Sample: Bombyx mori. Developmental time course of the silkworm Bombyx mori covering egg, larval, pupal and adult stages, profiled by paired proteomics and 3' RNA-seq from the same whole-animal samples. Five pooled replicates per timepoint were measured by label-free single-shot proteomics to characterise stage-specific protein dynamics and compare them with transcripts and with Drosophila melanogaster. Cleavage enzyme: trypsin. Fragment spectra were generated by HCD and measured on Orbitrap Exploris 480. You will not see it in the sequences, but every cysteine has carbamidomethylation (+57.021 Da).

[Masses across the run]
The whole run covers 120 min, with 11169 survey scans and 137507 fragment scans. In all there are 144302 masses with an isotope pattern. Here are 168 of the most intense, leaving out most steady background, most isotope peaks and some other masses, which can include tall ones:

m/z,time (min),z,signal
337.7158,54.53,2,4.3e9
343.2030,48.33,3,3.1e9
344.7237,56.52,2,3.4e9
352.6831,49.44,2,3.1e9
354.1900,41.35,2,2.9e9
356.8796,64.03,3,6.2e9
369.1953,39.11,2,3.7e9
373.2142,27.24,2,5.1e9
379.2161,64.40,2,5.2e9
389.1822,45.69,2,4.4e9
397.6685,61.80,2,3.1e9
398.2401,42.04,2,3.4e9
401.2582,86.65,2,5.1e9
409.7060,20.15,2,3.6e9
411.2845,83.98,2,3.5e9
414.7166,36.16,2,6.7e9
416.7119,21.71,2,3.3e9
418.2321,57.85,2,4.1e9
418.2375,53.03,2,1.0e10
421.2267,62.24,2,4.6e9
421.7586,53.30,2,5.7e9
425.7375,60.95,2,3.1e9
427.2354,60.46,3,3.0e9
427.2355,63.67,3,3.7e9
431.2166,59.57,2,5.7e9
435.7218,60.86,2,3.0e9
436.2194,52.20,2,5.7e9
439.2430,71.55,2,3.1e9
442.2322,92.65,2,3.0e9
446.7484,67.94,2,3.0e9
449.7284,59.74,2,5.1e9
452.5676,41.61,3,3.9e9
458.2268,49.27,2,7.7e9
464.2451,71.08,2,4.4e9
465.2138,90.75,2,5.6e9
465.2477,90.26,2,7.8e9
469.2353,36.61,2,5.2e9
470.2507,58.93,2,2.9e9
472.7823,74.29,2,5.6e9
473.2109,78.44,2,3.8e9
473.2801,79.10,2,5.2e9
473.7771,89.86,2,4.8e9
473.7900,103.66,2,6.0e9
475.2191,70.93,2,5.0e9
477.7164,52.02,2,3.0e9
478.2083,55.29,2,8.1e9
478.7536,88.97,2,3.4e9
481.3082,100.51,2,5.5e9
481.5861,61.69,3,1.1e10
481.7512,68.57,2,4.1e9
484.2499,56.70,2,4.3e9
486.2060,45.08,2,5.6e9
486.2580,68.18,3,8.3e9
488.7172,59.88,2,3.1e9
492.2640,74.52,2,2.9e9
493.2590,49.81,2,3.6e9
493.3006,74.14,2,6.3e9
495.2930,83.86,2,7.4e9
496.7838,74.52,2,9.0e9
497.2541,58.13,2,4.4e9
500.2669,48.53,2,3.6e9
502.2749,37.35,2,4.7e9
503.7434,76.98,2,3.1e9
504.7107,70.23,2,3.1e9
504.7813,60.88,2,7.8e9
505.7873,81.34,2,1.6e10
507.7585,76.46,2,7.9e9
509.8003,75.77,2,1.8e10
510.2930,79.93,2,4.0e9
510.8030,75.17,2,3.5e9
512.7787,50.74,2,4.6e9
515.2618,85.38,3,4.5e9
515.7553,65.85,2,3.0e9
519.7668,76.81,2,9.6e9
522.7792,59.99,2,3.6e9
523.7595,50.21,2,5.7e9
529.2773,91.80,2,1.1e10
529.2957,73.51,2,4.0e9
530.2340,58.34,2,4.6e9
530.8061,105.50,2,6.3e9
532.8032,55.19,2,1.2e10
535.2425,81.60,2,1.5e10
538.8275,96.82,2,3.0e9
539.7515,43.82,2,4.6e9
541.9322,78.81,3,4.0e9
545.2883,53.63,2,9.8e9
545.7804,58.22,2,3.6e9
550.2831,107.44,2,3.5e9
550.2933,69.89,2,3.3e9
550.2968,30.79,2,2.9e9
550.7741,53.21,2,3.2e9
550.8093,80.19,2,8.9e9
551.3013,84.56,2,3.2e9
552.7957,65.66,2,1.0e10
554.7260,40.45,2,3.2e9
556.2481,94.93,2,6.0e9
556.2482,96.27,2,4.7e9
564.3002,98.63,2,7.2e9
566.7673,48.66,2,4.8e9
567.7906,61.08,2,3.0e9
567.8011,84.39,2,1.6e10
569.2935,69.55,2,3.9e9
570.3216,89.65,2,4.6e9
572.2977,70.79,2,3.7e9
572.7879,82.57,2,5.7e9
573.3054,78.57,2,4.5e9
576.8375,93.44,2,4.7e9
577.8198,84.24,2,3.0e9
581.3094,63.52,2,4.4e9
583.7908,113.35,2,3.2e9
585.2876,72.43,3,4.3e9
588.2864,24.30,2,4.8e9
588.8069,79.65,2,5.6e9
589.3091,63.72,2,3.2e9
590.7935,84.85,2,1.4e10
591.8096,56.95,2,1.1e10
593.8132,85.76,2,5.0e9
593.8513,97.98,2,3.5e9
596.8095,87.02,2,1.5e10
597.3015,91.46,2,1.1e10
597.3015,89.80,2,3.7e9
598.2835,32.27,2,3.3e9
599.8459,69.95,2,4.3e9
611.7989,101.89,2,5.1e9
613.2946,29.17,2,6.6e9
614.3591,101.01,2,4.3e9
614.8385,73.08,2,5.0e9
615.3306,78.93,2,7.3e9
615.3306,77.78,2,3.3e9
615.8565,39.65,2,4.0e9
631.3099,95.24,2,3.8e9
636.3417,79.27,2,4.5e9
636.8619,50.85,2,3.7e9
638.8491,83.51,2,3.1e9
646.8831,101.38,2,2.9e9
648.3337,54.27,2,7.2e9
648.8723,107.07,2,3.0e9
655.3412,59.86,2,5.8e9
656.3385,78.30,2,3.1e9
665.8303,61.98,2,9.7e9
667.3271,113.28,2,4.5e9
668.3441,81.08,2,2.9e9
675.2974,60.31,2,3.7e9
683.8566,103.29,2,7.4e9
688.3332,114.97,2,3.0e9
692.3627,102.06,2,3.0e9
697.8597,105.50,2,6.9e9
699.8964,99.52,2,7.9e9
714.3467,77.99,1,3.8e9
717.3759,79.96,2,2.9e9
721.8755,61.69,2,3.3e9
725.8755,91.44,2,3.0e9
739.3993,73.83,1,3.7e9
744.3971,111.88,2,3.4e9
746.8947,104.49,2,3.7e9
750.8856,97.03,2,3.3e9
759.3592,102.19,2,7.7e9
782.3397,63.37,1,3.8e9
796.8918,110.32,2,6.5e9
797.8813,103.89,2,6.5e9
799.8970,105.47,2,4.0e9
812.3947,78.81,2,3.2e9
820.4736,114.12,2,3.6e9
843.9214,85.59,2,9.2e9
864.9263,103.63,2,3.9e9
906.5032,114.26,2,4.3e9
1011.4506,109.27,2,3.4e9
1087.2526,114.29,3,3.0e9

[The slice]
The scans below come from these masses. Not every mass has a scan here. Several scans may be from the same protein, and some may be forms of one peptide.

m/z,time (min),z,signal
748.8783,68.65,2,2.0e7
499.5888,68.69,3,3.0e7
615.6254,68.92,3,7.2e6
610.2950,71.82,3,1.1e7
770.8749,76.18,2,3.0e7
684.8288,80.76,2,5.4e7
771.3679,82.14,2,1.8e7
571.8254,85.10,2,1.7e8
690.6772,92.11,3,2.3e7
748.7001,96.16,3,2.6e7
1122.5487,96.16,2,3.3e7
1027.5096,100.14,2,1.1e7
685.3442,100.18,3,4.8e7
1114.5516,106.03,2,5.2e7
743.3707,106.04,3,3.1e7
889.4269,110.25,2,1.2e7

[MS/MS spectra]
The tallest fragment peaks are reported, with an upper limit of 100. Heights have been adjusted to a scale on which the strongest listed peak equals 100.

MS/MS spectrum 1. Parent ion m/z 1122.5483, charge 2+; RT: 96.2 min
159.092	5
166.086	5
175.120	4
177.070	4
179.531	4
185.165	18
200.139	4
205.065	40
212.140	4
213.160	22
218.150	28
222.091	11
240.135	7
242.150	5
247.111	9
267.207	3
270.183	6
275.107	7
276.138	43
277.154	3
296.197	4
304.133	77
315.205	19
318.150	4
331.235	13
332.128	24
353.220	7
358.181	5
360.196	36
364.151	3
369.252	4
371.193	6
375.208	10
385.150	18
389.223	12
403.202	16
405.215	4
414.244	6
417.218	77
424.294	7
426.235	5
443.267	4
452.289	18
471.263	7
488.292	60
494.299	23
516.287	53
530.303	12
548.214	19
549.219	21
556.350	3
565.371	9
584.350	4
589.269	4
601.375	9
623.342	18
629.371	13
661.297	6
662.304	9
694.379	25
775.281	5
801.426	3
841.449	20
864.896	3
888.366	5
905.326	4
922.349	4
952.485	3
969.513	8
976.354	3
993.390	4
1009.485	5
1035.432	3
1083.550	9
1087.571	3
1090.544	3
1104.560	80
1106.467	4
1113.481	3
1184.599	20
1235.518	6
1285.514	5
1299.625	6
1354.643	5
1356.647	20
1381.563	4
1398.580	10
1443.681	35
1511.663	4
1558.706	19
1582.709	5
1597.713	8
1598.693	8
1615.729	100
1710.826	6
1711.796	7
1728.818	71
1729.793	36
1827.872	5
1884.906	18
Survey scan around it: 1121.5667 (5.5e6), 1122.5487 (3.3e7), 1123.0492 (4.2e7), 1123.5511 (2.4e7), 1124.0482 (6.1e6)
Peptide matches:
- LVM(+15.99)GVIGDSGDTNQFAEYIAK (confidence 99%)
Annotation: 177.070 (internal-M(+15.99)G-CO), 185.165 (a(2)+), 200.139 (y(2)-H2O+), 205.065 (internal-M(+15.99)G), 213.160 (b(2)+), 218.150 (y(2)+), 247.111 (internal-VM(+15.99)), 270.183 (internal-GVI), 277.154 (internal-YI), 296.197 (b(3)-CH4SO+), 304.133 (internal-VM(+15.99)G), 331.235 (y(3)+), 353.220 (b(4)-CH4SO+), 360.196 (b(3)+), 364.151 (internal-AEY), 389.223 (a(4)+), 403.202 (internal-VM(+15.99)GV), 417.218 (b(4)+), 452.289 (b(5)-CH4SO+), 488.292 (a(5)+), 494.299 (y(4)+), 516.287 (b(5)+), 565.371 (b(6)-CH4SO+), 601.375 (a(6)+), 623.342 (y(5)+), 629.371 (b(6)+), 694.379 (y(6)+), 801.426 (b(8)+), 841.449 (y(7)+), 952.485 (y(8)-NH3+), 969.513 (y(8)+), 1083.550 (y(9)+), 1090.544 (prec-CH4SO++), 1184.599 (y(10)+), 1299.625 (y(11)+), 1356.647 (y(12)+), 1443.681 (y(13)+), 1558.706 (y(14)+), 1597.713 (y(15)-H2O+), 1598.693 (y(15)-NH3+), 1615.729 (y(15)+), 1711.796 (y(16)-NH3+), 1728.818 (y(16)+), 1827.872 (y(17)+), 1884.906 (y(18)+)

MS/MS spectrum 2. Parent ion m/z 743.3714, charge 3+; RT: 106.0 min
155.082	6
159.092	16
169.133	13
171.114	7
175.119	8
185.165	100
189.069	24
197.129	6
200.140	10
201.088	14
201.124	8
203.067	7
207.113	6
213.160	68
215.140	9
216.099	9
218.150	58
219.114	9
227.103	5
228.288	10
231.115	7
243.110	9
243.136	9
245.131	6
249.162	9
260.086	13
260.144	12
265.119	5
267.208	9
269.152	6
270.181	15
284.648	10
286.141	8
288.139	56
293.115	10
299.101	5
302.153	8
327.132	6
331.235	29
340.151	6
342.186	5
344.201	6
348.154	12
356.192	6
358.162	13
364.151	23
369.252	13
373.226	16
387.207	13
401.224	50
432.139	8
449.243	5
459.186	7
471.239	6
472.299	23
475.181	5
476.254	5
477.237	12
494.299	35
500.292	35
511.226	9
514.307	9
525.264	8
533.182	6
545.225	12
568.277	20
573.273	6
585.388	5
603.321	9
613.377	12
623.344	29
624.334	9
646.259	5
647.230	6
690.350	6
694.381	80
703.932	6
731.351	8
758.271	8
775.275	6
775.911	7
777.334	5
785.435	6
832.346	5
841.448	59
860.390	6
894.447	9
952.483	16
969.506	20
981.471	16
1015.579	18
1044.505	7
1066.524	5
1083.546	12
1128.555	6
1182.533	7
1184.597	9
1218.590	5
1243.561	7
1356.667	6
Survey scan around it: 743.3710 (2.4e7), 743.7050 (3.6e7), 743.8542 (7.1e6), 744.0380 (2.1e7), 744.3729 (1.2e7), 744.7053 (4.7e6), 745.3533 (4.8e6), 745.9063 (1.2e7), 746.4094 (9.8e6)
Compared with scan 1, the neutral mass is about 15.99 Da lighter. Shared peaks include that scan's y(3)+, y(4)+, y(5)+, y(6)+, y(7)+, y(8)+, y(9)+ and y(10)+. Shifted by that mass: that scan's b(3)+ to 344.201, b(4)+ to 401.224, b(5)+ to 500.292, b(6)+ to 613.377.
Peptide matches:
- LVMGVIGDSGDTNQFAEYIAK (confidence 99%)
Annotation: 171.114 (internal-IG), 185.165 (a(2)+), 189.069 (internal-MG), 200.140 (y(2)-H2O+), 201.088 (internal-AE), 201.124 (y(2)-NH3+), 203.067 (internal-DS), 213.160 (b(2)+), 216.099 (internal-TN), 218.150 (y(2)+), 219.114 (internal-FA), 231.115 (internal-VM), 243.110 (internal-NQ), 265.119 (internal-EY-CO), 270.181 (internal-GVI), 286.141 (internal-IGD), 288.139 (internal-VMG), 293.115 (internal-EY), 331.235 (y(3)+), 344.201 (b(3)+), 348.154 (internal-FAE), 364.151 (internal-AEY), 373.226 (a(4)+), 387.207 (internal-VMGV), 401.224 (b(4)+), 459.186 (internal-DTNQ), 472.299 (a(5)+), 476.254 (y(8)-H2O++), 477.237 (internal-AEYI), 494.299 (y(4)+), 500.292 (b(5)+), 613.377 (b(6)+), 623.344 (y(5)+), 694.381 (y(6)+), 841.448 (y(7)+), 952.483 (y(8)-NH3+), 969.506 (y(8)+), 1044.505 (b(11)+), 1066.524 (y(9)-NH3+), 1083.546 (y(9)+), 1184.597 (y(10)+)

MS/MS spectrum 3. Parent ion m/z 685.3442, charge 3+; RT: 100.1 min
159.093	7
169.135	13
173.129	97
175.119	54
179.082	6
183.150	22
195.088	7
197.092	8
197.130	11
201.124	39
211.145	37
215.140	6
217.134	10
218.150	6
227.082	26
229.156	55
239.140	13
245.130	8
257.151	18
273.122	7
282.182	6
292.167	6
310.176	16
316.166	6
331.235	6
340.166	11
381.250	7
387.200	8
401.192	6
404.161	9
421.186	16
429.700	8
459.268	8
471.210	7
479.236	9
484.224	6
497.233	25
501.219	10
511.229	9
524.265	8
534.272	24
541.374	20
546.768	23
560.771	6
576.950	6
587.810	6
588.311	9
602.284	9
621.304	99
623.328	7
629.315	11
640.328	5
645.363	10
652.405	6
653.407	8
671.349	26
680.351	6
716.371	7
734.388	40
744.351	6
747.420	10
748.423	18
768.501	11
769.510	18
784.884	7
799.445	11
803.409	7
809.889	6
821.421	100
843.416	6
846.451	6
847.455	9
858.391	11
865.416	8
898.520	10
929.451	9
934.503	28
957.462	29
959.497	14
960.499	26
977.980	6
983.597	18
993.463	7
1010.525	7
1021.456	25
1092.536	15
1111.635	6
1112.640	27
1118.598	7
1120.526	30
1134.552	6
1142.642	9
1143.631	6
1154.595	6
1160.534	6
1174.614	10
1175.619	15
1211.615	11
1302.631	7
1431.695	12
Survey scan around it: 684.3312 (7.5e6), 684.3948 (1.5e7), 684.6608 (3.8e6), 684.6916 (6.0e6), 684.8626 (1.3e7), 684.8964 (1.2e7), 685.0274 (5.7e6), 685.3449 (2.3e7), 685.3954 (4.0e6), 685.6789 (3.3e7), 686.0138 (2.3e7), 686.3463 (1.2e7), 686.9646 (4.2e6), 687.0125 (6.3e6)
Peptide matches:
- VPFAAHGYGGYLSLSIMDR (confidence 99%)
Annotation: 169.135 (a(2)+), 175.119 (y(1)+), 197.130 (b(2)+), 273.122 (y(2)-NH3+), 316.166 (internal-PFA), 404.161 (y(3)-NH3+), 421.186 (y(3)+), 479.236 (b(10)++), 524.265 (internal-PFAAH), 534.272 (y(4)+), 560.771 (b(11)++), 621.304 (y(5)+), 623.328 (b(6)+), 680.351 (b(7)+), 716.371 (y(6)-H2O+), 734.388 (y(6)+), 784.884 (y(14)++), 803.409 (y(7)-H2O+), 821.421 (y(7)+), 843.416 (b(8)+), 929.451 (y(17)++), 934.503 (y(8)+), 957.462 (b(10)+), 977.980 (y(18)++), 1120.526 (b(11)+), 1154.595 (y(10)+), 1211.615 (y(11)+), 1302.631 (b(13)-H2O+), 1431.695 (y(13)+)

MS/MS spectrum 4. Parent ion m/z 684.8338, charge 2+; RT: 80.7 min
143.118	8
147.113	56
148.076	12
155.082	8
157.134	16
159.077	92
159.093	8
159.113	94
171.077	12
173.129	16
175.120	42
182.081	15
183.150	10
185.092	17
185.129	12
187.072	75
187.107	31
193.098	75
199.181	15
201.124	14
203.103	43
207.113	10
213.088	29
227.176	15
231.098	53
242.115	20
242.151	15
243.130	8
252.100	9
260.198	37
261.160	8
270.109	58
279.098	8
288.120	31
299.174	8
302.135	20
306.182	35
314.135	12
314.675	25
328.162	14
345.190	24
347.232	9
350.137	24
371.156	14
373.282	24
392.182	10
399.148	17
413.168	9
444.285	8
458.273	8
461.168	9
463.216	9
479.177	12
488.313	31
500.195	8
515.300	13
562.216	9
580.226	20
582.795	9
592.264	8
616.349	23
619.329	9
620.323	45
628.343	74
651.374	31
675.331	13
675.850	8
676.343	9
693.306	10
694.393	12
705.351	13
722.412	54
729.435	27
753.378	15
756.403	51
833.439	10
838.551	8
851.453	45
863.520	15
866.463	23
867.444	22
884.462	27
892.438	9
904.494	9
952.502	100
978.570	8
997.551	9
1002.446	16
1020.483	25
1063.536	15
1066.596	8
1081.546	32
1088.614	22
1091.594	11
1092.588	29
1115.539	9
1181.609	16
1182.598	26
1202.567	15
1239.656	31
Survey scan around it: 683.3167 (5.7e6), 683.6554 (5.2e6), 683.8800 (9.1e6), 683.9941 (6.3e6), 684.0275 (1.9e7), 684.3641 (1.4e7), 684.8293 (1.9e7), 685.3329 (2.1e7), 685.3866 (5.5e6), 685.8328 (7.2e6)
Peptide matches:
- DATETEAYDILK (confidence 99%)
Annotation: 147.113 (y(1)+), 159.077 (a(2)+), 187.072 (b(2)+), 260.198 (y(2)+), 270.109 (b(3)-H2O+), 288.120 (b(3)+), 350.137 (internal-AYD), 373.282 (y(3)+), 392.182 (internal-YDI), 399.148 (b(4)-H2O+), 479.177 (internal-EAYD), 488.313 (y(4)+), 582.795 (y(10)-H2O++), 651.374 (y(5)+), 722.412 (y(6)+), 833.439 (y(7)-H2O+), 851.453 (y(7)+), 952.502 (y(8)+), 1063.536 (y(9)-H2O+), 1081.546 (y(9)+), 1182.598 (y(10)+)
Apparently also in the isolation window: SVDSLLNYETVK (2+), giving 187.107 (b(2)+), 302.135 (b(3)+), 347.232 (y(3)+), 753.378 (y(6)+), 866.463 (y(7)+), 892.438 (b(8)+), 1181.609 (y(10)+)

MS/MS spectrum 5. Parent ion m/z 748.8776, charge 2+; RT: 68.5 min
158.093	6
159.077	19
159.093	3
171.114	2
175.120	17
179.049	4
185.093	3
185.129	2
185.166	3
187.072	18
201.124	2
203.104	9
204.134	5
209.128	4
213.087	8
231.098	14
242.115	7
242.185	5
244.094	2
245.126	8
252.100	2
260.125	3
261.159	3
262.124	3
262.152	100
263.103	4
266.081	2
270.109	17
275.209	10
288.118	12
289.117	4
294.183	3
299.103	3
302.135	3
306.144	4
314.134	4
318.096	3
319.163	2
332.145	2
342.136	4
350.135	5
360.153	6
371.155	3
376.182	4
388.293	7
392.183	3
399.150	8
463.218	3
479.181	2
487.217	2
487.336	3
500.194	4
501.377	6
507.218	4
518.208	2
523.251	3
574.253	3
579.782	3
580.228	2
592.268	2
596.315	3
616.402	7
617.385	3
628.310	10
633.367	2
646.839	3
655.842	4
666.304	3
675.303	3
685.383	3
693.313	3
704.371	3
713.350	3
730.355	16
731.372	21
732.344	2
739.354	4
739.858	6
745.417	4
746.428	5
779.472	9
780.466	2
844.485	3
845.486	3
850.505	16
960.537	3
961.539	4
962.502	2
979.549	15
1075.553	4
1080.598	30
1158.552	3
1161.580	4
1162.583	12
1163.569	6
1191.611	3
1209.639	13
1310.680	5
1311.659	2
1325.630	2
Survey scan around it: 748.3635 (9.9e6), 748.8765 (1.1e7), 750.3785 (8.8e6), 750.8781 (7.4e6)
Relative to scan 4, the neutral mass is about 128.09 Da heavier. The peaks in common include scan 4's b(2)+ and b(3)+. Shifted by that mass: that scan's y(1)+ to 275.209 (y(2)+ here), y(2)+ to 388.293 (y(3)+ here), y(3)+ to 501.377 (y(4)+ here), y(4)+ to 616.402 (y(5)+ here), y(5)+ to 779.472 (y(6)+ here).
Peptide matches:
- DATETEAYDILKK (confidence 99%)
Annotation: 159.077 (a(2)+), 187.072 (b(2)+), 260.125 (a(3)+), 270.109 (b(3)-H2O+), 275.209 (y(2)+), 288.118 (b(3)+), 302.135 (internal-ATE), 314.134 (internal-TET-H2O), 332.145 (internal-TET), 350.135 (internal-AYD), 388.293 (y(3)+), 392.183 (internal-YDI), 399.150 (b(4)-H2O+), 463.218 (internal-AYDI), 479.181 (internal-EAYD), 501.377 (y(4)+), 518.208 (b(5)+), 596.315 (y(10)-H2O++), 616.402 (y(5)+), 646.839 (y(11)-H2O++), 655.842 (y(11)++), 779.472 (y(6)+), 850.505 (y(7)+), 961.539 (y(8)-H2O+), 979.549 (y(8)+), 1080.598 (y(9)+), 1209.639 (y(10)+), 1310.680 (y(11)+)

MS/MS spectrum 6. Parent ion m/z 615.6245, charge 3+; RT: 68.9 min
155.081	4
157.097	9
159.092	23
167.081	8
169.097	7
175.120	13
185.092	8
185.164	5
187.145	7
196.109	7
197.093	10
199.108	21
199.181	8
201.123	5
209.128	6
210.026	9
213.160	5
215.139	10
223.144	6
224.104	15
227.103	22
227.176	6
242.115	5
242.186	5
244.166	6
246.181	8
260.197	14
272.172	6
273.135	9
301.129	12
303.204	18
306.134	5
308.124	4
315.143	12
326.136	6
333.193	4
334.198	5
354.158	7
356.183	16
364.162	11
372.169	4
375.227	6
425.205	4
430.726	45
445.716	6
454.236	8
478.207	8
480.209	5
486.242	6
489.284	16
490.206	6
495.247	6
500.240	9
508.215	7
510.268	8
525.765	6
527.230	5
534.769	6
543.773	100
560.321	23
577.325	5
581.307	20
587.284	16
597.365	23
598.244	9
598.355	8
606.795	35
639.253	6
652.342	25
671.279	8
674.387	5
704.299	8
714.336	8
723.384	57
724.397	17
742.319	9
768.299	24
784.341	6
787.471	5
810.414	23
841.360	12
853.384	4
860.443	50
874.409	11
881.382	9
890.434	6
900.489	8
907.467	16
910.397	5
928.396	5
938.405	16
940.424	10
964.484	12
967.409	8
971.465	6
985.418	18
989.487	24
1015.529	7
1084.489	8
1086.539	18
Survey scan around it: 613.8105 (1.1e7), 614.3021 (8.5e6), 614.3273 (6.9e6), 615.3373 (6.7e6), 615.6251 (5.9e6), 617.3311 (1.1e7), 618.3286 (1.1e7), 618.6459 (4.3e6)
Peptide matches:
- M(+15.99)RN(+0.98)GYELGPSAAASFTR (confidence 95%)
Annotation: 175.120 (y(1)+), 224.104 (internal-GPS-H2O), 242.115 (internal-GPS), 445.716 (y(9)-NH3++), 454.236 (y(9)++), 510.268 (y(4)+), 581.307 (y(5)+), 639.253 (b(5)+), 652.342 (y(6)+), 704.299 (b(6)-CH4SO+), 723.384 (y(7)+), 768.299 (b(6)+), 810.414 (y(8)+), 853.384 (a(7)+), 874.409 (b(8)-CH4SO+), 881.382 (b(7)+), 890.434 (y(9)-NH3+), 907.467 (y(9)+), 938.405 (b(8)+), 964.484 (y(10)+), 971.465 (b(9)-CH4SO+)

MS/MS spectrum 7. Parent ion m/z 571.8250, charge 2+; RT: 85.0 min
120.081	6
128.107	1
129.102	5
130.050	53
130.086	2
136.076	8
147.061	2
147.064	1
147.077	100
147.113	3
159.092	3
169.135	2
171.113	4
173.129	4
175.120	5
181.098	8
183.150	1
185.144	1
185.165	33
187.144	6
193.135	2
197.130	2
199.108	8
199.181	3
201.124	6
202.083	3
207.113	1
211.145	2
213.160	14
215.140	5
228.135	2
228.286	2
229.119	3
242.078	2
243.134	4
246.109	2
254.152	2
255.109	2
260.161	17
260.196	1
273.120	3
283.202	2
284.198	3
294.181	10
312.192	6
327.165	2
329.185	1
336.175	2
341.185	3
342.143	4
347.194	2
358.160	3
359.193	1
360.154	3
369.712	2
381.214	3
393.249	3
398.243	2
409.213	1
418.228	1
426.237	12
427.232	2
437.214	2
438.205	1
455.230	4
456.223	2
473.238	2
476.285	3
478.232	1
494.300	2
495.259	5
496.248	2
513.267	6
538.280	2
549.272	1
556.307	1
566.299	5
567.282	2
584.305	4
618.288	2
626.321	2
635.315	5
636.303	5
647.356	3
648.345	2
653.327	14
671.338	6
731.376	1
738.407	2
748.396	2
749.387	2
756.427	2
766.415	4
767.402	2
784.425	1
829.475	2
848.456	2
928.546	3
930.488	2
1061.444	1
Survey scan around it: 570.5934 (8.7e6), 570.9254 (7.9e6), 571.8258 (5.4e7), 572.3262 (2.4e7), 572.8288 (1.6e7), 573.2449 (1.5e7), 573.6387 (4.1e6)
Peptide matches:
- VLPTINSASLQ (confidence 65%)
Annotation: 130.050 (y(1)-NH3+), 147.077 (y(1)+), 171.113 (internal-PT-CO), 173.129 (internal-SL-CO), 181.098 (internal-PT-H2O), 183.150 (internal-LP-CO), 185.165 (a(2)+), 187.144 (internal-TI-CO), 197.130 (internal-TI-H2O), 199.108 (internal-PT), 201.124 (internal-SL), 202.083 (internal-NS), 211.145 (internal-LP), 213.160 (b(2)+), 215.140 (internal-TI), 228.135 (internal-IN), 243.134 (y(2)-NH3+), 246.109 (internal-SAS), 255.109 (internal-NSA-H2O), 260.161 (y(2)+), 273.120 (internal-NSA), 294.181 (internal-LPT-H2O), 312.192 (internal-LPT), 329.185 (y(3)-H2O+), 347.194 (y(3)+), 359.193 (internal-SASL), 360.154 (internal-NSAS), 393.249 (b(4)-H2O+), 418.228 (y(4)+), 426.237 (internal-PTIN), 513.267 (internal-PTINS), 584.305 (internal-PTINSA), 930.488 (y(9)+)

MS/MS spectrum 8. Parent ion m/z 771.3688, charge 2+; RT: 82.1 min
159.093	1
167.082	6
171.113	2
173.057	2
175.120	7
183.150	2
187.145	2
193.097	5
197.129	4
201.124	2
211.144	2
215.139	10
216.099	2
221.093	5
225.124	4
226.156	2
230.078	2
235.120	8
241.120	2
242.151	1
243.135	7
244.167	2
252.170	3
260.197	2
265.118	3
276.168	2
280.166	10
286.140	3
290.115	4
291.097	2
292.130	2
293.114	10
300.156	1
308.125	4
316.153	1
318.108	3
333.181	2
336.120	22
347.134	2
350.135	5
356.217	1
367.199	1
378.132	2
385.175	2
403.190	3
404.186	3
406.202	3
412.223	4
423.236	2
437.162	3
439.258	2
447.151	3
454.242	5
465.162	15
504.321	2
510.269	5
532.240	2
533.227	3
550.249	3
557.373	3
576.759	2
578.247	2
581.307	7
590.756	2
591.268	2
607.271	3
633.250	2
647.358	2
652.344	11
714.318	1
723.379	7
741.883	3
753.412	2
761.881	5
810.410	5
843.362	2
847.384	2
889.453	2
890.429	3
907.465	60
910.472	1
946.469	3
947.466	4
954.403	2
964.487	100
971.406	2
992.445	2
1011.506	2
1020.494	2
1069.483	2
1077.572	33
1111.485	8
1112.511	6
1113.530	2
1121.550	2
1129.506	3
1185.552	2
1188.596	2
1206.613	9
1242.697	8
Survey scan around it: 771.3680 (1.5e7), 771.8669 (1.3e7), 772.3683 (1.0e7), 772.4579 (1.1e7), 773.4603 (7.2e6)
Against scan 6, this peptide measures about 303.13 Da lighter. Recurring here: that scan's y(1)+, y(4)+, y(5)+, y(6)+, y(7)+, y(8)+, y(9)+ and y(10)+. Shifted by that mass: that scan's b(5)+ to 336.120 (b(3)+ here), b(6)+ to 465.162 (b(4)+ here), b(7)+ to 578.247 (b(5)+ here).
Peptide matches:
- N(+0.98)GYELGPSAAASFTR (confidence 99%)
Annotation: 171.113 (internal-LG), 173.057 (b(2)+), 175.120 (y(1)+), 193.097 (internal-GY-CO), 215.139 (internal-EL-CO), 221.093 (internal-GY), 225.124 (internal-EL-H2O), 243.135 (internal-EL), 265.118 (internal-YE-CO), 276.168 (y(2)+), 293.114 (internal-YE), 300.156 (internal-ELG), 308.125 (a(3)+), 318.108 (b(3)-H2O+), 336.120 (b(3)+), 350.135 (internal-GYE), 406.202 (internal-YEL), 423.236 (y(3)+), 447.151 (b(4)-H2O+), 465.162 (b(4)+), 510.269 (y(4)+), 550.249 (a(5)+), 578.247 (b(5)+), 581.307 (y(5)+), 652.344 (y(6)+), 714.318 (b(7)-H2O+), 723.379 (y(7)+), 810.410 (y(8)+), 889.453 (y(9)-H2O+), 907.465 (y(9)+), 946.469 (y(10)-H2O+), 947.466 (y(10)-NH3+), 964.487 (y(10)+), 1077.572 (y(11)+), 1188.596 (y(12)-H2O+), 1206.613 (y(12)+)

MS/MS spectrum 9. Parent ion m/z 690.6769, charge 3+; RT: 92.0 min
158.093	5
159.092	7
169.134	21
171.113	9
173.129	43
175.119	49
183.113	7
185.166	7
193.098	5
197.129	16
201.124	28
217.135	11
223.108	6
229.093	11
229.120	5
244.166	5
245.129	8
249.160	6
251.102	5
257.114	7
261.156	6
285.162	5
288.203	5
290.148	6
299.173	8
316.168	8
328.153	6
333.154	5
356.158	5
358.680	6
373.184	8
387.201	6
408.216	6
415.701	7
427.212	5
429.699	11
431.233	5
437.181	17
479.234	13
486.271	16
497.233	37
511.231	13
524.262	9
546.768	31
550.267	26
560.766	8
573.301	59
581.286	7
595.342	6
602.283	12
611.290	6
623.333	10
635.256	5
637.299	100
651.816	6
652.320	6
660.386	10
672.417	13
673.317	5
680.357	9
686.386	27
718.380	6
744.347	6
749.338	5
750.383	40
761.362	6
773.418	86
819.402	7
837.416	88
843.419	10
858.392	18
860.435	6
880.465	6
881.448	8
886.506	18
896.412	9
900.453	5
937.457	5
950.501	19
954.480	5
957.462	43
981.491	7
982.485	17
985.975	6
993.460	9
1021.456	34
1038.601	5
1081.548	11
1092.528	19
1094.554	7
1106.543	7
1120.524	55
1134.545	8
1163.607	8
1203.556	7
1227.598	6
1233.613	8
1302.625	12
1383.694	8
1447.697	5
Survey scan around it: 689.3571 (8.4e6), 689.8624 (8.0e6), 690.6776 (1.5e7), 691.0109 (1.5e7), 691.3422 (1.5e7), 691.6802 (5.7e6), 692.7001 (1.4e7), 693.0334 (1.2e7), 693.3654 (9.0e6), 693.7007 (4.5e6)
Against scan 3, the neutral mass is about 16.00 Da heavier. The peaks in common include that scan's b(6)+, b(7)+, b(8)+, b(10)+, b(10)++, b(11)+, b(11)++ and y(1)+. Moved by the same mass: that scan's y(3)+ to 437.181, y(4)+ to 550.267, y(5)+ to 637.299, y(6)+ to 750.383, y(7)+ to 837.416.
Peptide matches:
- VPFAAHGYGGYLSLSIM(+15.99)DR (confidence 99%)
Annotation: 158.093 (y(1)-NH3+), 169.134 (a(2)+), 173.129 (internal-LS-CO), 175.119 (y(1)+), 183.113 (internal-LS-H2O), 197.129 (b(2)+), 201.124 (internal-LS), 217.135 (internal-PF-CO), 245.129 (internal-PF), 290.148 (y(2)+), 316.168 (internal-PFA), 373.184 (y(3)-CH4SO+), 387.201 (internal-PFAA), 427.212 (internal-FAAH), 437.181 (y(3)+), 479.234 (b(10)++), 486.271 (b(5)+), 524.262 (internal-PFAAH), 550.267 (y(4)+), 560.766 (b(11)++), 573.301 (y(5)-CH4SO+), 581.286 (internal-PFAAHG), 623.333 (b(6)+), 637.299 (y(5)+), 651.816 (b(13)-H2O++), 652.320 (b(13)-H2O++ iso1), 680.357 (b(7)+), 686.386 (y(6)-CH4SO+), 750.383 (y(6)+), 773.418 (y(7)-CH4SO+), 819.402 (y(7)-H2O+), 837.416 (y(7)+), 843.419 (b(8)+), 886.506 (y(8)-CH4SO+), 937.457 (y(17)++), 950.501 (y(8)+), 957.462 (b(10)+), 985.975 (y(18)++), 1092.528 (a(11)+), 1120.524 (b(11)+), 1163.607 (y(11)-CH4SO+), 1227.598 (y(11)+), 1233.613 (b(12)+), 1302.625 (b(13)-H2O+), 1383.694 (y(13)-CH4SO+), 1447.697 (y(13)+)

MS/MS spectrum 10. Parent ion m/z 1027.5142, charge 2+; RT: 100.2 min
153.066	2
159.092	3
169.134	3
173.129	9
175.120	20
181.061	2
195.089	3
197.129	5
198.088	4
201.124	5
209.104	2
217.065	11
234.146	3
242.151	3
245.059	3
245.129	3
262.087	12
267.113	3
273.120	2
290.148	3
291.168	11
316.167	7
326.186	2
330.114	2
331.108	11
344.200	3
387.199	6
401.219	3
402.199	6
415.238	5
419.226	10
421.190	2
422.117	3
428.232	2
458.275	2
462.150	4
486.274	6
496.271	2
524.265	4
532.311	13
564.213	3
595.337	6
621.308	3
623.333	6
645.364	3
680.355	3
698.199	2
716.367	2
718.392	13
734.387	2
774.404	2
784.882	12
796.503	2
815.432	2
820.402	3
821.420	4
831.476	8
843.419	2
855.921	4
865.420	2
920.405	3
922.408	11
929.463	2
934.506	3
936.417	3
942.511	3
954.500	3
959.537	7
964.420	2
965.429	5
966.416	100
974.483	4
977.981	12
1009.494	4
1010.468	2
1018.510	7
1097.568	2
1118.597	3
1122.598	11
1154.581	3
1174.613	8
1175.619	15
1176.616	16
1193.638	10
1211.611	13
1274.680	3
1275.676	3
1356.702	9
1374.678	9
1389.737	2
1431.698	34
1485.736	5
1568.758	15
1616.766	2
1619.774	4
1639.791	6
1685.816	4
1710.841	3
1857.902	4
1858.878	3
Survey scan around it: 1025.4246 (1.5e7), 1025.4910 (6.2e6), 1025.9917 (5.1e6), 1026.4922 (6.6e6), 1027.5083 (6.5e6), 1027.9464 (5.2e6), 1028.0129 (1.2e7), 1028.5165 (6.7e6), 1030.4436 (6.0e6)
Same neutral mass as scan 3, in a different charge state and at about the same time. The peaks in common include scan 3's y(7)+, y(8)+, y(10)+, y(11)+, y(13)+, y(14)++, y(17)++ and y(18)++.
Peptide matches:
- VPFAAHGYGGYLSLSIMDR (confidence 99%)
Annotation: 169.134 (a(2)+), 175.120 (y(1)+), 197.129 (b(2)+), 273.120 (y(2)-NH3+), 290.148 (y(2)+), 316.167 (internal-PFA), 326.186 (b(3)-H2O+), 344.200 (b(3)+), 415.238 (b(4)+), 421.190 (y(3)+), 458.275 (a(5)+), 486.274 (b(5)+), 524.265 (internal-PFAAH), 595.337 (a(6)+), 621.308 (y(5)+), 623.333 (b(6)+), 680.355 (b(7)+), 734.387 (y(6)+), 784.882 (y(14)++), 820.402 (y(15)++), 821.420 (y(7)+), 843.419 (b(8)+), 855.921 (y(16)++), 929.463 (y(17)++), 934.506 (y(8)+), 977.981 (y(18)++), 1018.510 (prec-H2O++), 1097.568 (y(9)+), 1154.581 (y(10)+), 1211.611 (y(11)+), 1374.678 (y(12)+), 1431.698 (y(13)+), 1568.758 (y(14)+), 1639.791 (y(15)+), 1710.841 (y(16)+), 1857.902 (y(17)+)
Apparently also in the isolation window: M(+15.99)NCM(+15.99)EYAYQLWLQGSK (2+), giving 234.146 (y(2)+), 262.087 (b(2)+), 291.168 (y(3)+), 419.226 (y(4)+), 422.117 (b(3)+), 532.311 (y(5)+), 698.199 (b(5)+), 718.392 (y(6)+), 831.476 (y(7)+), 959.537 (y(8)+), 1122.598 (y(9)+), 1193.638 (y(10)+), 1356.702 (y(11)+), 1485.736 (y(12)+)

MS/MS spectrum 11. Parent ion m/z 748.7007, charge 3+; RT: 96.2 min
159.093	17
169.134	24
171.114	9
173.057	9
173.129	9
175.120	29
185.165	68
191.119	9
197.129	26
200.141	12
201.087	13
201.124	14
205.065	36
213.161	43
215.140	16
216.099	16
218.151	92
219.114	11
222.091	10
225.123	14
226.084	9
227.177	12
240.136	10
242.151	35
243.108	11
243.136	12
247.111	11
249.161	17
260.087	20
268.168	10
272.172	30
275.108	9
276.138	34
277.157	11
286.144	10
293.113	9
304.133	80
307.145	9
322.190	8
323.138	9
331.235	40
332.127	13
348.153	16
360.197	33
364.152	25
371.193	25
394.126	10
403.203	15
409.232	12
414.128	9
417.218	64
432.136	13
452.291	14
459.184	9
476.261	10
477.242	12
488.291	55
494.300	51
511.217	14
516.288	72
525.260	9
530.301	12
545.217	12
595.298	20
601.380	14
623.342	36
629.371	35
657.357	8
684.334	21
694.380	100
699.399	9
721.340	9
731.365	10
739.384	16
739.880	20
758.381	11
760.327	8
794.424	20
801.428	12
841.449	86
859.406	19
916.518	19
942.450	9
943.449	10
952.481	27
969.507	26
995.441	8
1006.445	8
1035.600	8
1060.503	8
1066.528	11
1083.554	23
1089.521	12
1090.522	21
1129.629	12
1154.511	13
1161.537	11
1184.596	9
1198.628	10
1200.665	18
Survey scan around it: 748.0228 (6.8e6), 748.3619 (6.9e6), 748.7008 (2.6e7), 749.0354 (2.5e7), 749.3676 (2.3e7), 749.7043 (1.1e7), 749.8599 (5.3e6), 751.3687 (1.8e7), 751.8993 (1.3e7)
Same neutral mass as scan 1, in a different charge state and at about the same time. The peaks in common include scan 1's y(3)+, y(4)+, y(5)+, y(6)+, y(7)+, y(8)+, y(9)+ and y(10)+.
Peptide matches:
- LVM(+15.99)GVIGDSGDTNQFAEYIAK (confidence 99%)
Annotation: 171.114 (internal-IG), 173.057 (internal-GD), 185.165 (a(2)+), 191.119 (internal-FA-CO), 200.141 (y(2)-H2O+), 201.087 (internal-AE), 201.124 (y(2)-NH3+), 205.065 (internal-M(+15.99)G), 213.161 (b(2)+), 216.099 (internal-TN), 218.151 (y(2)+), 219.114 (internal-FA), 243.108 (internal-NQ), 247.111 (internal-VM(+15.99)), 249.161 (internal-YI-CO), 260.087 (internal-GDS), 276.138 (internal-QF), 277.157 (internal-YI), 293.113 (internal-EY), 304.133 (internal-VM(+15.99)G), 331.235 (y(3)+), 360.197 (b(3)+), 364.152 (internal-AEY), 403.203 (internal-VM(+15.99)GV), 417.218 (b(4)+), 452.291 (b(5)-CH4SO+), 459.184 (internal-DTNQ), 488.291 (a(5)+), 494.300 (y(4)+), 511.217 (internal-FAEY), 516.288 (b(5)+), 601.380 (a(6)+), 623.342 (y(5)+), 629.371 (b(6)+), 694.380 (y(6)+), 801.428 (b(8)+), 841.449 (y(7)+), 952.481 (y(8)-NH3+), 969.507 (y(8)+), 1060.503 (b(11)+), 1066.528 (y(9)-NH3+), 1083.554 (y(9)+), 1184.596 (y(10)+)

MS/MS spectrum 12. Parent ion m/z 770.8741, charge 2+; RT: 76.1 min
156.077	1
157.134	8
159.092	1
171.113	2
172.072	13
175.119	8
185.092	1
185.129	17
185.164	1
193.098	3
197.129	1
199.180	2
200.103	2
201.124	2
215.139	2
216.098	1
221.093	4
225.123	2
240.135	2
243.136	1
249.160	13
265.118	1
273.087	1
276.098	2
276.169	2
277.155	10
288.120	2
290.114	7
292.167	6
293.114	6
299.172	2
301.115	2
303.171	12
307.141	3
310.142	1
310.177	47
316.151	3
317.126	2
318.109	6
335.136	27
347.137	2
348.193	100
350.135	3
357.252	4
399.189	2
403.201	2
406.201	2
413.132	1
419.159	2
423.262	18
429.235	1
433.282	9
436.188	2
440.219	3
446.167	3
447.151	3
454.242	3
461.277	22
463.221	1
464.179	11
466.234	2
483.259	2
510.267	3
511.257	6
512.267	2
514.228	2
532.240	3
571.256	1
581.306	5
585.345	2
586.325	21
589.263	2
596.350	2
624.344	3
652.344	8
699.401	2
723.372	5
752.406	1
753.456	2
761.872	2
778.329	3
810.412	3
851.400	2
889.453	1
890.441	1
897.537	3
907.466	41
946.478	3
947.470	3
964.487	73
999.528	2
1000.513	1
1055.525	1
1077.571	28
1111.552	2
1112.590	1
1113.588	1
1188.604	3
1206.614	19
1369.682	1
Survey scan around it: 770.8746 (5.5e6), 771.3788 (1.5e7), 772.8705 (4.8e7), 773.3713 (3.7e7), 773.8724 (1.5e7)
Relative to scan 8, this peptide measures about 0.99 Da lighter. The peaks in common include scan 8's y(4)+, y(5)+, y(6)+, y(8)+, y(9)+, y(10)+, y(11)+ and y(12)+. Shifted by that mass: scan 8's b(2)+ to 172.072, b(3)+ to 335.136, b(4)+ to 464.179.
Peptide matches:
- NGYELGPSAAASFTR (confidence 99%)
Annotation: 171.113 (internal-LG), 172.072 (b(2)+), 175.119 (y(1)+), 185.092 (internal-PS), 193.098 (internal-GY-CO), 215.139 (internal-EL-CO), 221.093 (internal-GY), 225.123 (internal-EL-H2O), 243.136 (internal-EL), 265.118 (internal-YE-CO), 276.169 (y(2)+), 293.114 (internal-YE), 307.141 (a(3)+), 317.126 (b(3)-H2O+), 318.109 (b(3)-NH3+), 335.136 (b(3)+), 350.135 (internal-GYE), 406.201 (internal-YEL), 446.167 (b(4)-H2O+), 447.151 (b(4)-NH3+), 463.221 (internal-GYEL), 464.179 (b(4)+), 510.267 (y(4)+), 581.306 (y(5)+), 652.344 (y(6)+), 761.872 (prec-H2O++), 810.412 (y(8)+), 889.453 (y(9)-H2O+), 890.441 (y(9)-NH3+), 907.466 (y(9)+), 946.478 (y(10)-H2O+), 964.487 (y(10)+), 1077.571 (y(11)+), 1188.604 (y(12)-H2O+), 1206.614 (y(12)+), 1369.682 (y(13)+)

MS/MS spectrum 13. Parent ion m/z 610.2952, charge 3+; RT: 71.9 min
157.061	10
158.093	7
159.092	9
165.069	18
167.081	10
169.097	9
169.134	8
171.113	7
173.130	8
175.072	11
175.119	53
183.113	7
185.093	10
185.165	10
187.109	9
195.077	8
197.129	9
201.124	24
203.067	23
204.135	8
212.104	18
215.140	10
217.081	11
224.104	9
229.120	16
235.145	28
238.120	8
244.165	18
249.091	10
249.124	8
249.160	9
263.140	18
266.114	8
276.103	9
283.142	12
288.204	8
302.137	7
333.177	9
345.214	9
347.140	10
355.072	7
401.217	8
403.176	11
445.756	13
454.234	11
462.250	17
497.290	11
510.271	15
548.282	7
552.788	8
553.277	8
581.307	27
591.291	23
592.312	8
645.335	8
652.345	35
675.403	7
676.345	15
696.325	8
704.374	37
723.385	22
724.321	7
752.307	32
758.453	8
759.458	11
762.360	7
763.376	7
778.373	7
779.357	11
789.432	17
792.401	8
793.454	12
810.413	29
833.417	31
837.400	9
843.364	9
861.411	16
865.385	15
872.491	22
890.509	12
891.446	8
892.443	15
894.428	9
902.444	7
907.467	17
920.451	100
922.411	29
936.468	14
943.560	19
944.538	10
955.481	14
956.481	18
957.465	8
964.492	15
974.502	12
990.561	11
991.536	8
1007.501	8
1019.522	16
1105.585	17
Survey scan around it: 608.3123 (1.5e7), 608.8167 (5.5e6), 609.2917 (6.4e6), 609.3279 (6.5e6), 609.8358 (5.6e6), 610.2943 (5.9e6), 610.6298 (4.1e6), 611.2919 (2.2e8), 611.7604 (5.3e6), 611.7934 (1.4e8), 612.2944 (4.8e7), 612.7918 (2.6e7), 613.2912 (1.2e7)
Against scan 6, this peptide measures about 15.99 Da lighter. Shared peaks include that scan's y(4)+, y(5)+, y(6)+, y(7)+, y(8)+, y(9)+, y(9)++ and y(10)+. Shifted by that mass: scan 6's b(6)+ to 752.307, b(7)+ to 865.385, b(8)+ to 922.411.
Peptide matches:
- MRN(+0.98)GYELGPSAAASFTR (confidence 95%)
Annotation: 158.093 (y(1)-NH3+), 175.119 (y(1)+), 403.176 (b(3)+), 454.234 (y(9)++), 510.271 (y(4)+), 581.307 (y(5)+), 652.345 (y(6)+), 676.345 (y(13)-H2O++), 723.385 (y(7)+), 752.307 (b(6)+), 762.360 (y(15)-H2O++), 792.401 (y(8)-H2O+), 810.413 (y(8)+), 837.400 (a(7)+), 865.385 (b(7)+), 907.467 (y(9)+), 922.411 (b(8)+), 964.492 (y(10)+)

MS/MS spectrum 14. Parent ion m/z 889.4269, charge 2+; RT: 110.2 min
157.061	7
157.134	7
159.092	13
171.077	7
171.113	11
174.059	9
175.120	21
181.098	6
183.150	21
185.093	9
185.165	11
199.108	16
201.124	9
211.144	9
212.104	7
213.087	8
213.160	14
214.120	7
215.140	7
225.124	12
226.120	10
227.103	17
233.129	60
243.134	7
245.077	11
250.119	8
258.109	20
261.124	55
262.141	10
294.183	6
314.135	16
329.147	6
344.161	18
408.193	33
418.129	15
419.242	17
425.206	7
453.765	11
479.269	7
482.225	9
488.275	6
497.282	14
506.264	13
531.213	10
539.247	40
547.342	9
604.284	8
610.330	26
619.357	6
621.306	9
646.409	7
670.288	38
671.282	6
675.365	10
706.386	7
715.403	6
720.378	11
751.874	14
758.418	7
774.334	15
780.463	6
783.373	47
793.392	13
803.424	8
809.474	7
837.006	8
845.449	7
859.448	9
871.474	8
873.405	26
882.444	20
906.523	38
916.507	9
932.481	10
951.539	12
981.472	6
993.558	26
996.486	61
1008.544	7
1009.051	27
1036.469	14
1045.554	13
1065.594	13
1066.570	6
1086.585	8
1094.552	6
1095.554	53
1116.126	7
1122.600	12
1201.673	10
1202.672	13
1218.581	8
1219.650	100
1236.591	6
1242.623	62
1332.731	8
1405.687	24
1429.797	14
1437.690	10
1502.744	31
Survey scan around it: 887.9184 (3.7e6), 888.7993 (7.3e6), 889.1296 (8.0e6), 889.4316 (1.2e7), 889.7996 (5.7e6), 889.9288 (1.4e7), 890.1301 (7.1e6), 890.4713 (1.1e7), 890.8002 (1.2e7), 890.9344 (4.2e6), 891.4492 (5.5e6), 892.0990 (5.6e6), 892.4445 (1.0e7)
Peptide matches:
- SSTPYFVNVLMGGYDK (confidence 99%)
Annotation: 157.061 (b(2)-H2O+), 258.109 (b(3)-H2O+), 262.141 (y(2)+), 408.193 (internal-PYF), 425.206 (y(3)+), 482.225 (y(4)+), 539.247 (y(5)+), 621.306 (internal-PYFVN), 670.288 (y(6)+), 720.378 (internal-PYFVNV), 751.874 (y(13)++), 783.373 (y(7)+), 793.392 (y(14)-H2O++), 882.444 (y(8)+), 996.486 (y(9)+), 1095.554 (y(10)+), 1242.623 (y(11)+), 1405.687 (y(12)+), 1502.744 (y(13)+)

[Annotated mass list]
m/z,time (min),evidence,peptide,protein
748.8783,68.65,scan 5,DATETEAYDILKK,Proteasome subunit beta (A0A8R2ALT7)
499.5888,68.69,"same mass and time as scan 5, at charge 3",DATETEAYDILKK,Proteasome subunit beta (A0A8R2ALT7)
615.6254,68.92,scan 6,M(+15.99)RN(+0.98)GYELGPSAAASFTR,Proteasome subunit beta (A0A8R2ALT7)
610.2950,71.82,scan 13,MRN(+0.98)GYELGPSAAASFTR,Proteasome subunit beta (A0A8R2ALT7)
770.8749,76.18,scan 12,NGYELGPSAAASFTR,Proteasome subunit beta (A0A8R2ALT7)
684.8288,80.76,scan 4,DATETEAYDILK,Proteasome subunit beta (A0A8R2ALT7)
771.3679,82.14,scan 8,N(+0.98)GYELGPSAAASFTR,Proteasome subunit beta (A0A8R2ALT7)
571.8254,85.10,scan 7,VLPTINSASLQ (uncertain),"Proteasome subunit beta (A0A8R2ALT7), if the peptide is right"
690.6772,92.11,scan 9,VPFAAHGYGGYLSLSIM(+15.99)DR,Proteasome subunit beta (A0A8R2ALT7)
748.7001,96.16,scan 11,LVM(+15.99)GVIGDSGDTNQFAEYIAK,Proteasome subunit beta (A0A8R2ALT7)
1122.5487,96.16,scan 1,LVM(+15.99)GVIGDSGDTNQFAEYIAK,Proteasome subunit beta (A0A8R2ALT7)
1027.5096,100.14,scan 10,VPFAAHGYGGYLSLSIMDR,Proteasome subunit beta (A0A8R2ALT7)
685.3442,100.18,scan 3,VPFAAHGYGGYLSLSIMDR,Proteasome subunit beta (A0A8R2ALT7)
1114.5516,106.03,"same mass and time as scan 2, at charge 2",LVMGVIGDSGDTNQFAEYIAK,Proteasome subunit beta (A0A8R2ALT7)
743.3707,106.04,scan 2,LVMGVIGDSGDTNQFAEYIAK,Proteasome subunit beta (A0A8R2ALT7)
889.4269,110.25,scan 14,SSTPYFVNVLMGGYDK,Proteasome subunit beta (A0A8R2ALT7)

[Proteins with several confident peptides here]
- Scans 1, 2, 3, 4, 5, 6, 8, 9, 10, 11, 12, 13 and 14: 7 peptides of Proteasome subunit beta (A0A8R2ALT7). These scans cover residues 47-67, 74-90, 99-114, 132-150 and 155-167 of its 205 residues. Scan 7 may belong here too.